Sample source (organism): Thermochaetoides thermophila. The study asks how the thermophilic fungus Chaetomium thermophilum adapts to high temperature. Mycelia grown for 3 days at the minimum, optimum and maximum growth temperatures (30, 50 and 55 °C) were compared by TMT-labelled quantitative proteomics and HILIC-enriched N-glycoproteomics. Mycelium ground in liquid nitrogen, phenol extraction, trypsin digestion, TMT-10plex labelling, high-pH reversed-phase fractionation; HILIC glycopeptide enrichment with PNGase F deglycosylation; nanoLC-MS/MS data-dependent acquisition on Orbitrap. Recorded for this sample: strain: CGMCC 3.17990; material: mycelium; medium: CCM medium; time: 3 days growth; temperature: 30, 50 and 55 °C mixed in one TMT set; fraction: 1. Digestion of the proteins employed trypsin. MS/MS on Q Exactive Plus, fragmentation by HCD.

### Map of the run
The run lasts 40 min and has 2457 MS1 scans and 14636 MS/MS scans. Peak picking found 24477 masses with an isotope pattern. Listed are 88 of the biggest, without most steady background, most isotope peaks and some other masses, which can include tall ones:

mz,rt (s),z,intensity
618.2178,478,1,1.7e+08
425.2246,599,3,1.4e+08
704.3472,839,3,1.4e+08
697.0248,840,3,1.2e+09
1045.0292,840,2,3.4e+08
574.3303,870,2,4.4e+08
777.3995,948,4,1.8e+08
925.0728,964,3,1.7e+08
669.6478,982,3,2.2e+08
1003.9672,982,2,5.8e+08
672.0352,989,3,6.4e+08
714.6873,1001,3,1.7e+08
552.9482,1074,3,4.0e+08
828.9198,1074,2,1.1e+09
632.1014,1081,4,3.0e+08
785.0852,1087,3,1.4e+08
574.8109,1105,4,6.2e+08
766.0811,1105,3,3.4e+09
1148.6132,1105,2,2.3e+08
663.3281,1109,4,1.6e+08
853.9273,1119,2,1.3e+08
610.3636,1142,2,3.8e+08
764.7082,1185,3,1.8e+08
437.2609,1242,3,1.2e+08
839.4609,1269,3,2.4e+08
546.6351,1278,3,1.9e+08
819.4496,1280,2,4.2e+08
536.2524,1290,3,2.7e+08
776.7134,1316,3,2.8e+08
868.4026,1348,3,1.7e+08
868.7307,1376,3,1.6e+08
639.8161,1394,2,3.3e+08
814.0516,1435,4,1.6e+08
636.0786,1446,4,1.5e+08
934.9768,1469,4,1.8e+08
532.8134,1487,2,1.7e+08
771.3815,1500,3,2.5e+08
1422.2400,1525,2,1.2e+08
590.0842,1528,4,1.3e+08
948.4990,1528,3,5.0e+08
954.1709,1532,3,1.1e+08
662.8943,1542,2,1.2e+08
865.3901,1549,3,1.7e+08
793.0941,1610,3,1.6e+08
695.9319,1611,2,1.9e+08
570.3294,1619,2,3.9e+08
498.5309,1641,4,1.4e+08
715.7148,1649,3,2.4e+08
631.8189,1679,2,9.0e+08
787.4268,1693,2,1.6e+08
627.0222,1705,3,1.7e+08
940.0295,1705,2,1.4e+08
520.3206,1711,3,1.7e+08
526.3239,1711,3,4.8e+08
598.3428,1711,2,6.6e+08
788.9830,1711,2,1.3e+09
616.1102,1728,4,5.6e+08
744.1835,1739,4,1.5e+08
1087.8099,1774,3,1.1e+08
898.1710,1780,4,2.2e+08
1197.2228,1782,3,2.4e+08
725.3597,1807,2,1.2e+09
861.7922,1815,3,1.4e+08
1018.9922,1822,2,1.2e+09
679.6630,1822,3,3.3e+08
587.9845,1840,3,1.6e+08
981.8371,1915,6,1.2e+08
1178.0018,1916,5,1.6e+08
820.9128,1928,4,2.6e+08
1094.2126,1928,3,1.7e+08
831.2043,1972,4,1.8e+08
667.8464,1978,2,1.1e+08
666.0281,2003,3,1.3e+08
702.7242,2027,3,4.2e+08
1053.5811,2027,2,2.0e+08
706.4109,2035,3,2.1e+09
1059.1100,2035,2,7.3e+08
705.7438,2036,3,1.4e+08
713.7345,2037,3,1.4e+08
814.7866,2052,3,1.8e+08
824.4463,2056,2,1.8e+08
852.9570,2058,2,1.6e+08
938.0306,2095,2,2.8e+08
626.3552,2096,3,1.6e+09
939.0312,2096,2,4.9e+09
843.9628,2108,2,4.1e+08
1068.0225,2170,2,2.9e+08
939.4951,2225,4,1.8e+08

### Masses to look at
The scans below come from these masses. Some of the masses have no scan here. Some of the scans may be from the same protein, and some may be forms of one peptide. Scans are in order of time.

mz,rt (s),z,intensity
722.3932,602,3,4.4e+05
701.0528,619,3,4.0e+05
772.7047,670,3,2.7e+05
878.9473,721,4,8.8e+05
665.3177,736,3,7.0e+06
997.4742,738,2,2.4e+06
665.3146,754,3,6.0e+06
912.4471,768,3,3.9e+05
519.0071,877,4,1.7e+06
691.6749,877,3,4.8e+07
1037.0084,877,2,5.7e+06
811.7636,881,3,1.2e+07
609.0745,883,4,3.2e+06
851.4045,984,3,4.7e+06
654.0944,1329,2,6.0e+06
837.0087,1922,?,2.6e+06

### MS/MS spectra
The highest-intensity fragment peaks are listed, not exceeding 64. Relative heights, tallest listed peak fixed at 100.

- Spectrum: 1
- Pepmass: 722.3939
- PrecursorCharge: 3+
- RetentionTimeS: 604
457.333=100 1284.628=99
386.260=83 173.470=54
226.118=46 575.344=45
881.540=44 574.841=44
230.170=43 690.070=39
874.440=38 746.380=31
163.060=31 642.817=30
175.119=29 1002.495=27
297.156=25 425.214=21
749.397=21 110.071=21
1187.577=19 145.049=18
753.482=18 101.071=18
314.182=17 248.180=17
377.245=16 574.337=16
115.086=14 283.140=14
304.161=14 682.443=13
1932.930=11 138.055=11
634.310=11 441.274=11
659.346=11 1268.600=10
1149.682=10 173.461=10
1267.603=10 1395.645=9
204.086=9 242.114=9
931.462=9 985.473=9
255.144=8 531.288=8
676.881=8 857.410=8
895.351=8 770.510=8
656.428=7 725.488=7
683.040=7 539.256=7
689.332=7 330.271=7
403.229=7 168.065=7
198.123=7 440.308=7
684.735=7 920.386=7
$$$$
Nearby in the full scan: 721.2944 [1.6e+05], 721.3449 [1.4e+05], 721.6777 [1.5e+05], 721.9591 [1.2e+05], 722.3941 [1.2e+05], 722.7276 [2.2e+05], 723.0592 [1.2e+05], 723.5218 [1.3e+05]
What it could be: {"VK[+229.1629]PQAQPGQQQSQQVER": "99%"}
Protein: D-arabinitol dehydrogenase-like protein (CTHT_0013330, G0S1E7, Chaetomium thermophilum)
Assignments: Imm-Q 101.07, y1 175.12, int(PQ-CO) 198.12, int(PQ) 226.12, cleaved tag 230.17, int(QPG) 283.14, int(PQA) 297.16, y2 304.16, b5 2+ 377.25, y3 403.23, int(PQAQ) 425.21, b2-NH3 440.31, b6 2+ 441.27, b2 457.33, y4 531.29, int(PGQQQ) 539.26, y11-NH3 2+ 634.31, y11 2+ 642.82, y5 659.35, b4 682.44, a5 725.49, y6 746.38, b5 753.48, y7-NH3 857.41, y7 874.44, b6 881.54, y8-NH3 985.47, y8 1002.50, y10 1187.58, y11-NH3 1267.60, y11-NH3 isotope 1268.60, y11 1284.63

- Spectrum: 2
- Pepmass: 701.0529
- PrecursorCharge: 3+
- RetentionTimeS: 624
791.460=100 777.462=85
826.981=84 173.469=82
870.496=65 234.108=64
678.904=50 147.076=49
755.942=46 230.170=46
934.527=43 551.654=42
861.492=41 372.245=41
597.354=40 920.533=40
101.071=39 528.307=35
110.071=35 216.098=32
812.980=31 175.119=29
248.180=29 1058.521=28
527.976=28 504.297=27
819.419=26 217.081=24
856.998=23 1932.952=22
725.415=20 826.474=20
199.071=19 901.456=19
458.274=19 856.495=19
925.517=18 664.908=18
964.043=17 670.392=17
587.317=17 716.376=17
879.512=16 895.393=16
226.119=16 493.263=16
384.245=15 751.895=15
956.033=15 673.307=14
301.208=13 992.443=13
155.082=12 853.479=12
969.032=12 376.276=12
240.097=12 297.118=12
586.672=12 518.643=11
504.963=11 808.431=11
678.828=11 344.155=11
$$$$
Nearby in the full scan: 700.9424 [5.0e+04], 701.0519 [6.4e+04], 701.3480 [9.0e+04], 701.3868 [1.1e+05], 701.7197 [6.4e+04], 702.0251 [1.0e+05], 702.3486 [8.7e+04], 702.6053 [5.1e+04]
What it could be: {"[+229.1629]-K[+229.1629]QARPTSEPGAASQSQ": "90%"}
Protein: Putative mRNA decapping protein (CTHT_0038110, G0S8A3, Chaetomium thermophilum)
Assignments: Imm-Q 101.07, y1 147.08, y2-H2O 216.10, y2-NH3 217.08, int(PGA) 226.12, cleaved tag 230.17, y2 234.11, y3-H2O 344.16, b8-NH3 2+ 670.39, b8 2+ 678.90, b10 2+ 755.94, b11 2+ 791.46, b12 2+ 826.98, b13-H2O 2+ 861.49, b13 2+ 870.50, b14-H2O 2+ 925.52, b14 2+ 934.53, b15-H2O 2+ 969.03

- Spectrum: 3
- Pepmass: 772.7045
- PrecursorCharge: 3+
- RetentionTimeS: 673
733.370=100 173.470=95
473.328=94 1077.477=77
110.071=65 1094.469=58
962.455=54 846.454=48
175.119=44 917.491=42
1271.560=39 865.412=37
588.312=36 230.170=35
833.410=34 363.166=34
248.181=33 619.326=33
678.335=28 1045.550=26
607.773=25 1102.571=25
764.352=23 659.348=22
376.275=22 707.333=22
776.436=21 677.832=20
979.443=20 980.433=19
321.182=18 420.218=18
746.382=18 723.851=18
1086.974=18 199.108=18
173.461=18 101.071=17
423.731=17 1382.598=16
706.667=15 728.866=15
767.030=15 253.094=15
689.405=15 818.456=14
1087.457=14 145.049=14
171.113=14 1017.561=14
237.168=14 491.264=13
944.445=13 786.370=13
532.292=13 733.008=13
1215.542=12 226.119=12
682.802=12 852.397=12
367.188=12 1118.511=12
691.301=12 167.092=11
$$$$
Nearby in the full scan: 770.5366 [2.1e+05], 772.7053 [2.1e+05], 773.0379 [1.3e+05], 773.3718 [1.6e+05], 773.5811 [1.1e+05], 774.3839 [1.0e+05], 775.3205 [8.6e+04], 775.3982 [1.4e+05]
What it could be: {"[+229.1629]-SSSQNLAQGHDESSAPSQTR": "99%"}
Protein: Nucleoporin NUP53 (NUP53, G0S156, Chaetomium thermophilum)
Assignments: Imm-Q 101.07, Imm-H 110.07, y1 175.12, cleaved tag 230.17, int(HD) 253.09, b3 491.26, y5 588.31, y11 2+ 607.77, b4 619.33, y6 659.35, b11 2+ 677.83, b11 2+ isotope 678.34, b5 733.37, y7 746.38, parent-NH3 3+ 767.03, a6 818.46, y8 833.41, b6 846.45, b7 917.49, y9-H2O 944.45, y9 962.46, a8 1017.56, b8 1045.55, y10 1077.48, b9 1102.57, y12 1271.56, y13-NH3 1382.60

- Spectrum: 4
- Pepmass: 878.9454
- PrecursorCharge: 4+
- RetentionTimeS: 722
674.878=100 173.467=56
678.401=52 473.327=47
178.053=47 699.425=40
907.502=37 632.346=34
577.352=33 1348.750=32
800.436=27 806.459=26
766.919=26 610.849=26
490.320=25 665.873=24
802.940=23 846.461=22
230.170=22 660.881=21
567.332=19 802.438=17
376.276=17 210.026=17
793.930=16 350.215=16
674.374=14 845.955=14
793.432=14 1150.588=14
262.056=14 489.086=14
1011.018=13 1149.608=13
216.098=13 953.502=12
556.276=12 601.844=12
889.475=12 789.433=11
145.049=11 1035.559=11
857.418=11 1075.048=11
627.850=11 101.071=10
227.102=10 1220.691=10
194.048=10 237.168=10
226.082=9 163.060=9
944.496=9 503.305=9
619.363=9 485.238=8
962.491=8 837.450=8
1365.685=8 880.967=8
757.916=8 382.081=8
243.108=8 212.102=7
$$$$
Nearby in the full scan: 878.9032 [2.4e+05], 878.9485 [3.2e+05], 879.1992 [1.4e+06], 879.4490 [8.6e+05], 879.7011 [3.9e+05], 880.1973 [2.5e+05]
What it could be: {"[+229.1629]-K[+229.1629]SETQTSQPSASSQN[+0.9840]QSQNQTQTSNK[+229.1629]": "80%", "[+229.1629]-K[+229.1629]SETQTSQPSASSQNQSQN[+0.9840]QTQTSNK[+229.1629]": "5%"}
The peaks do not settle the modification site.
Protein: Uncharacterized protein (CTHT_0013360, G0S1F0, Chaetomium thermophilum)
Assignments, taking the likeliest candidate: Imm-Q 101.07, int(SQ) 216.10, cleaved tag 230.17, int(QN) 243.11, y1 376.28, y2 490.32, b6 2+ 567.33, y3 577.35, b7-H2O 2+ 601.84, b7 2+ 610.85, b8-H2O 2+ 665.87, b8 2+ 674.88, y4 678.40, b10-H2O 2+ 757.92, b10 2+ 766.92, y5-NH3 789.43, b11-H2O 2+ 793.43, b11-NH3 2+ 793.93, b11 2+ 802.44, b11 2+ isotope 802.94, y5 806.46, b12-NH3 2+ 837.45, b12 2+ 845.96, b12 2+ isotope 846.46, b13-NH3 2+ 880.97, b13 2+ 889.48, y6 907.50, b14-H2O 2+ 944.50, b14 2+ 953.50, b15 2+ 1011.02, y7 1035.56, b16 2+ 1075.05, y8 1149.61, b7 1220.69, b8 1348.75

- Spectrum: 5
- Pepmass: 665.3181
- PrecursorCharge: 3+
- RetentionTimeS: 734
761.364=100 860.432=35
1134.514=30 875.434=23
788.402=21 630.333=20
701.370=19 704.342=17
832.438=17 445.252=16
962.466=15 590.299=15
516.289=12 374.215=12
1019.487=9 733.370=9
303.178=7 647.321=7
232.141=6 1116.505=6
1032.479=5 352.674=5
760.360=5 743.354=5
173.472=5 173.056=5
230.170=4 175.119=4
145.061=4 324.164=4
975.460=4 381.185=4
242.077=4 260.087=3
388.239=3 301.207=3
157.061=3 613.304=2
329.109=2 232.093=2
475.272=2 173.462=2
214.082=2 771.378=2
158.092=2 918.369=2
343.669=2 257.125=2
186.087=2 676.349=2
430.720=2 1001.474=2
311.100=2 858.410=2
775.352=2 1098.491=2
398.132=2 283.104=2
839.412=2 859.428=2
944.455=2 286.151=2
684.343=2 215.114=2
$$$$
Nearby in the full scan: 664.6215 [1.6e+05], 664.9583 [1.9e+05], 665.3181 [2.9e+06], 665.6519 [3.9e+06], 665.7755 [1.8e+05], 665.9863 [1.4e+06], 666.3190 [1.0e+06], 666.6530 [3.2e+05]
What it could be: {"[+229.1629]-ASSDGGGVN[+0.9840]GSSSANAAAAGR": "90%"}
Protein: Bromo domain-containing protein (CTHT_0038800, G0S8N9, Chaetomium thermophilum)
Assignments: int(GS) 145.06, y1-NH3 158.09, int(DG) 173.06, y1 175.12, int(AN) 186.09, int(GSS-H2O) 214.08, y2-NH3 215.11, cleaved tag 230.17, int(GSS) 232.09, y2 232.14, int(SDG-H2O) 242.08, int(ANA) 257.13, int(SDG) 260.09, y3-NH3 286.15, b1 301.21, y3 303.18, y4 374.22, b2 388.24, y5 445.25, b3 475.27, y6 516.29, b4 590.30, y7-NH3 613.30, y7 630.33, b5 647.32, a6 676.35, y8-NH3 684.34, y8 701.37, b6 704.34, a7 733.37, b7-H2O 743.35, b7 761.36, y9-NH3 771.38, y9 788.40, a8 832.44, y10-NH3 858.41, b8 860.43, y10 875.43, y11-H2O 944.46, y11 962.47, b9 975.46, y12-H2O 1001.47, y12 1019.49, b10 1032.48, y13-H2O 1116.51, y13 1134.51

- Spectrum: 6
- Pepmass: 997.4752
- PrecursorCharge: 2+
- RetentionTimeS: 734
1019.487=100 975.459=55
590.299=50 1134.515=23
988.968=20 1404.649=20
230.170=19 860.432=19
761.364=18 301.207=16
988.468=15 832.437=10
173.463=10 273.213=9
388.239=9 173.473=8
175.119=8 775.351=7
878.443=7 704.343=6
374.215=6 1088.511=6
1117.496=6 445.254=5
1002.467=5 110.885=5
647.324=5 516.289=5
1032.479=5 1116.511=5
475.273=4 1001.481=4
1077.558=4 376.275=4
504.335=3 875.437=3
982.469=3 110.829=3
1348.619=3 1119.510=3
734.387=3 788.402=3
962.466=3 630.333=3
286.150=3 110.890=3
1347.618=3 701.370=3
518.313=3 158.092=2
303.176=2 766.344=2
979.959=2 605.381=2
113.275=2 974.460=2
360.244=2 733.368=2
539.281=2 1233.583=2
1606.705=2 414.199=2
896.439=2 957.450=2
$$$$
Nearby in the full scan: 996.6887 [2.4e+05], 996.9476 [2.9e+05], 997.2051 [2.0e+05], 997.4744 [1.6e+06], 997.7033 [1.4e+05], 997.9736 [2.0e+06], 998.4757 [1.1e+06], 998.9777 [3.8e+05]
The same neutral mass as scan 5, at another charge and at about the same time. Recurring here: scan 5's y6, y7, y8, y9, y10, y11, y12 and y13.
What it could be: {"[+229.1629]-ASSDGGGVN[+0.9840]GSSSANAAAAGR": "99%"}
Protein: Bromo domain-containing protein (CTHT_0038800, G0S8N9, Chaetomium thermophilum)
Assignments: y1-NH3 158.09, y1 175.12, cleaved tag 230.17, a1 273.21, y3-NH3 286.15, b1 301.21, y3 303.18, a2 360.24, y4 374.22, b2 388.24, y5 445.25, b3 475.27, y6 516.29, b4 590.30, y7 630.33, b5 647.32, y8 701.37, b6 704.34, a7 733.37, b7 761.36, y9 788.40, a8 832.44, b8 860.43, y10 875.44, b9-H2O 957.45, y11 962.47, b9 975.46, parent-H2O 2+ 988.47, parent-NH3 2+ 988.97, y12-H2O 1001.48, y12-NH3 1002.47, y12 1019.49, b10 1032.48, y13-H2O 1116.51, y13-NH3 1117.50, b11 1119.51, y13 1134.52, y14 1233.58, y16 1347.62, y16 isotope 1348.62, y17 1404.65, y19 1606.71

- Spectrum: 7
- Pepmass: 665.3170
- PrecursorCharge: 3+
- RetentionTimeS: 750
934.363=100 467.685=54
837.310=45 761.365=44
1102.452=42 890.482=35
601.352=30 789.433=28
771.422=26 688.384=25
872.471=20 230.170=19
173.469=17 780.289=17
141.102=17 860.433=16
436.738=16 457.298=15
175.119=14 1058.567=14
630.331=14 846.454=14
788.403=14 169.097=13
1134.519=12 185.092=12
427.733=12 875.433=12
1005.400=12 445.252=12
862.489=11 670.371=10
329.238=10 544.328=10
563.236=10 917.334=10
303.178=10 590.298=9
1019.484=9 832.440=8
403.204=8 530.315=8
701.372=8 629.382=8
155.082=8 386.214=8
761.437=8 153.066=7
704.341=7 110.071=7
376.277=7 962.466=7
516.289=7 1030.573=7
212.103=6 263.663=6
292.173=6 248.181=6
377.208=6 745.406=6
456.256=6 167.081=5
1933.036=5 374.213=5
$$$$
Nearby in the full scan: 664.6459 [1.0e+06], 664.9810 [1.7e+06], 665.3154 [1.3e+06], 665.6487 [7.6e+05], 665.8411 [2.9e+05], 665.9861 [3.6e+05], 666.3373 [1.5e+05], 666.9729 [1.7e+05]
Same precursor as scan 5 and at about the same time. Recurring here: that scan's y6, y7, y8, y9, y10, y11, y12 and y13.
What it could be: {"[+229.1629]-ASSDGGGVN[+0.9840]GSSSANAAAAGR": "98%"}
Protein: Bromo domain-containing protein (CTHT_0038800, G0S8N9, Chaetomium thermophilum)
Assignments: y1 175.12, cleaved tag 230.17, y3 303.18, y4 374.21, y5 445.25, y6 516.29, b4 590.30, y7 630.33, y8 701.37, b6 704.34, b7 761.37, y9 788.40, a8 832.44, b8 860.43, y10 875.43, y11 962.47, y12 1019.48, y13 1134.52

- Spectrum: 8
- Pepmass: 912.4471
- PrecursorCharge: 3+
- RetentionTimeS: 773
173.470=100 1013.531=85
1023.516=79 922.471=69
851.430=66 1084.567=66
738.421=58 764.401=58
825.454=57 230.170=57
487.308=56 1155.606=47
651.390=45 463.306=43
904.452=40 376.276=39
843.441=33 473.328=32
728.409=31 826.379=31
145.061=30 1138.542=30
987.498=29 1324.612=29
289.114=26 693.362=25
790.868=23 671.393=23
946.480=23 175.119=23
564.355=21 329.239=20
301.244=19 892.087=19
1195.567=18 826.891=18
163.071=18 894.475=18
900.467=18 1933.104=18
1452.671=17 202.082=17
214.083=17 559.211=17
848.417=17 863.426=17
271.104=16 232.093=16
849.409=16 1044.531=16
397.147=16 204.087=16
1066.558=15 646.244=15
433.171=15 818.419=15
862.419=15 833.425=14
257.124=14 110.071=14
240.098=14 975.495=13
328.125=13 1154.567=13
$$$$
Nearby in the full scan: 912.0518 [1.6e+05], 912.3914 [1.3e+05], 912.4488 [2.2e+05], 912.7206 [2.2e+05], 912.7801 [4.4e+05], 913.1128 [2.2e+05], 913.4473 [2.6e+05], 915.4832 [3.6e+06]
What it could be: {"[+229.1629]-SSTSTASATN[+0.9840]GEQQAATSSSSTSK[+229.1629]": "99%"}
Protein: Putative finger protein (CTHT_0061720, G0SFE1, Chaetomium thermophilum)
Assignments: cleaved tag 230.17, int(QQ) 257.12, y1 376.28, y2 463.31, y3 564.36, y4 651.39, b5 693.36, y5 738.42, b6 764.40, y6 825.45, b7-H2O 833.43, b7 851.43, y7-H2O 894.48, b8-H2O 904.45, b8 922.47, y8 1013.53, b9 1023.52, y9-H2O 1066.56, y9 1084.57, b10 1138.54, y10 1155.61, b11 1195.57, b12 1324.61, b13 1452.67

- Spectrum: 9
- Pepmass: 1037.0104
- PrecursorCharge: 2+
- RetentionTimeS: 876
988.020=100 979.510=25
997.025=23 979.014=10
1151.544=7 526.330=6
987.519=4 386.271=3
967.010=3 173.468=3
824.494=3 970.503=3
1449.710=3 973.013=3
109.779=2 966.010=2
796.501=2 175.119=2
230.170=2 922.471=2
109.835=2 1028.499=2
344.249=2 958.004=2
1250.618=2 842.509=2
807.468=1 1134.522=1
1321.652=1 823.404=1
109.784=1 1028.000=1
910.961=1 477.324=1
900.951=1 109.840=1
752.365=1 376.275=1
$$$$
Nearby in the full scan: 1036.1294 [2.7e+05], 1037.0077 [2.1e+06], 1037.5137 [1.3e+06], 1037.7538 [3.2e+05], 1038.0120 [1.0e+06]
What it could be: {"[+229.1629]-RAS[+79.9663]GAAVPATQYSSNQR": "90%"}
Protein: Bromo domain-containing protein (CTHT_0038800, G0S8N9, Chaetomium thermophilum)
Assignments: y1 175.12, cleaved tag 230.17, b1 386.27, b3-H3PO4 526.33, b5 752.37, b6 823.40, b7-H3PO4 824.49, b7 922.47, parent-H3PO4 2+ 988.02, parent-H2O 2+ 1028.00, parent-NH3 2+ 1028.50, y10-NH3 1134.52, y10 1151.54, y11 1250.62, y12 1321.65, y14 1449.71

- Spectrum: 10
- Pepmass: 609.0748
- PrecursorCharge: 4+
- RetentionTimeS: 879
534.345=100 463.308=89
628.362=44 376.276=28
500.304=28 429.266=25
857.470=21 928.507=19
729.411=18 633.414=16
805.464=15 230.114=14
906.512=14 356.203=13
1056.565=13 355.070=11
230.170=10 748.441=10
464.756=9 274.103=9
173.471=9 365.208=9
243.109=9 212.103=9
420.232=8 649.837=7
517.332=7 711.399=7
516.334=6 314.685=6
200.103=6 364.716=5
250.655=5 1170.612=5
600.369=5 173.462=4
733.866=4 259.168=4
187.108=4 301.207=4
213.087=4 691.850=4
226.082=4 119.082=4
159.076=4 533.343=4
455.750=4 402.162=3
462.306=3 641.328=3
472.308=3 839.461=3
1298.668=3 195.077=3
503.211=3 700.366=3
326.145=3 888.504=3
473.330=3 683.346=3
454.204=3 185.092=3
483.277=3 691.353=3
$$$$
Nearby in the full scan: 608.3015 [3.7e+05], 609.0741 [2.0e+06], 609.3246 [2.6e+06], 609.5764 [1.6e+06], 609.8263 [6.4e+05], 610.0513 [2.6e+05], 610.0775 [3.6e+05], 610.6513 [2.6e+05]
What it could be: {"[+229.1629]-AQAQTQAQNQTQTGDVASK[+229.1629]": "99%"}
Protein: Uncharacterized protein (CTHT_0013360, G0S1F0, Chaetomium thermophilum)
Assignments: int(TG) 159.08, int(QA) 200.10, int(QT-H2O) 212.10, int(QT) 230.11, cleaved tag 230.17, int(QN) 243.11, int(TGD) 274.10, b1 301.21, y1 376.28, int(QTGD) 402.16, b2 429.27, y2 463.31, a3 472.31, b3-NH3 483.28, b3 500.30, y3-H2O 516.33, y3 534.35, a4 600.37, b4 628.36, y4 633.41, b5-H2O 711.40, b5 729.41, y5 748.44, y6 805.46, b6-H2O 839.46, b6 857.47, y7-H2O 888.50, y7 906.51, b7 928.51, b8 1056.57, b9 1170.61, b10 1298.67

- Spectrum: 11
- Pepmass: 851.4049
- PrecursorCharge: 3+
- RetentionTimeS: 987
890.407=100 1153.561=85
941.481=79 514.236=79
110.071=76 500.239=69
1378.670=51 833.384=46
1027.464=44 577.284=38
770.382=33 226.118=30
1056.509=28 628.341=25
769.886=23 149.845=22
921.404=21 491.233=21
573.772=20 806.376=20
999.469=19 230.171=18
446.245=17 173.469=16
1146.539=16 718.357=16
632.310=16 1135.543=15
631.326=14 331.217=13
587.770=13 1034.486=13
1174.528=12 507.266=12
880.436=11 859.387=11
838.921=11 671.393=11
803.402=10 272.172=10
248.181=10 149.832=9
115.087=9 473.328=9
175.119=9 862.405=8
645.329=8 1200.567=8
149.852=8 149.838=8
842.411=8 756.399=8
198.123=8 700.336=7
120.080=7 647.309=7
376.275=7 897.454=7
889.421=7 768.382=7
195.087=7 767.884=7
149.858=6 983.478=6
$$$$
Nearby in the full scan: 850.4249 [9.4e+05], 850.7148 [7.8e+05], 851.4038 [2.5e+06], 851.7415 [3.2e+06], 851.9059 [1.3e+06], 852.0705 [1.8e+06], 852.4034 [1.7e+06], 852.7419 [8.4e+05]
What it could be: {"[+229.1629]-TDANSN[+0.9840]GHFPQPN[+0.9840]GQQPTGTPR": "99%"}
Protein: C2H2-type domain-containing protein (CTHT_0054450, G0SBQ9, Chaetomium thermophilum)
Assignments: Imm-H 110.07, Imm-F 120.08, y1 175.12, int(GH) 195.09, int(PQ-CO) 198.12, int(PQ) 226.12, cleaved tag 230.17, y2 272.17, b1 331.22, b2 446.25, b8 2+ 514.24, y11 2+ 577.28, b9 2+ 587.77, y6 628.34, b4 631.33, y12-H2O 2+ 632.31, b5 718.36, y7 756.40, b6 833.38, a7 862.41, b7 890.41, y9 941.48, a8 999.47, b8 1027.46, y10 1056.51, y11-H2O 1135.54, a9 1146.54, y11 1153.56, b9 1174.53, y13 1378.67

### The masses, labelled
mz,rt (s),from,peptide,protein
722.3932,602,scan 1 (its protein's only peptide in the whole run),VK[+229.1629]PQAQPGQQQSQQVER,D-arabinitol dehydrogenase-like protein (G0S1E7) (rests on one peptide)
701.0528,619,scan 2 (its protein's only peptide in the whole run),[+229.1629]-K[+229.1629]QARPTSEPGAASQSQ,Putative mRNA decapping protein (G0S8A3) (rests on one peptide)
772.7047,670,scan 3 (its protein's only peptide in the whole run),[+229.1629]-SSSQNLAQGHDESSAPSQTR,NUP53 (rests on one peptide)
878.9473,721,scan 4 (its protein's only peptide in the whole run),[+229.1629]-K[+229.1629]SETQTSQPSASSQN[+0.9840]QSQNQTQTSNK[+229.1629] (site uncertain),Uncharacterized protein (G0S1F0) (rests on one peptide)
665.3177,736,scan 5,[+229.1629]-ASSDGGGVN[+0.9840]GSSSANAAAAGR,Bromo domain-containing protein (G0S8N9)
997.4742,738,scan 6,[+229.1629]-ASSDGGGVN[+0.9840]GSSSANAAAAGR,Bromo domain-containing protein (G0S8N9)
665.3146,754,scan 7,[+229.1629]-ASSDGGGVN[+0.9840]GSSSANAAAAGR,Bromo domain-containing protein (G0S8N9)
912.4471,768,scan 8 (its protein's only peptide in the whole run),[+229.1629]-SSTSTASATN[+0.9840]GEQQAATSSSSTSK[+229.1629],Putative finger protein (G0SFE1) (rests on one peptide)
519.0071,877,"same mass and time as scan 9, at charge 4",[+229.1629]-RAS[+79.9663]GAAVPATQYSSNQR,Bromo domain-containing protein (G0S8N9)
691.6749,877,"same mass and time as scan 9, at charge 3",[+229.1629]-RAS[+79.9663]GAAVPATQYSSNQR,Bromo domain-containing protein (G0S8N9)
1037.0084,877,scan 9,[+229.1629]-RAS[+79.9663]GAAVPATQYSSNQR,Bromo domain-containing protein (G0S8N9)
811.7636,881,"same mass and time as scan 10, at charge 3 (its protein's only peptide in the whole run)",[+229.1629]-AQAQTQAQNQTQTGDVASK[+229.1629],Uncharacterized protein (G0S1F0) (rests on one peptide)
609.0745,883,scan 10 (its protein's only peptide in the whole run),[+229.1629]-AQAQTQAQNQTQTGDVASK[+229.1629],Uncharacterized protein (G0S1F0) (rests on one peptide)
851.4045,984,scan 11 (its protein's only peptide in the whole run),[+229.1629]-TDANSN[+0.9840]GHFPQPN[+0.9840]GQQPTGTPR,C2H2-type domain-containing protein (G0SBQ9) (rests on one peptide)
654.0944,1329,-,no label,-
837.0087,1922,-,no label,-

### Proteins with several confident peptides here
- Scans 4 and 10: 2 peptides of Uncharacterized protein (CTHT_0013360, G0S1F0, Chaetomium thermophilum). These scans cover residues 334-359 and 383-401 of its 592 residues.
- Scans 5, 6, 7 and 9: 2 peptides of Bromo domain-containing protein (CTHT_0038800, G0S8N9, Chaetomium thermophilum). These scans cover residues 263-283 and 306-322 of its 441 residues.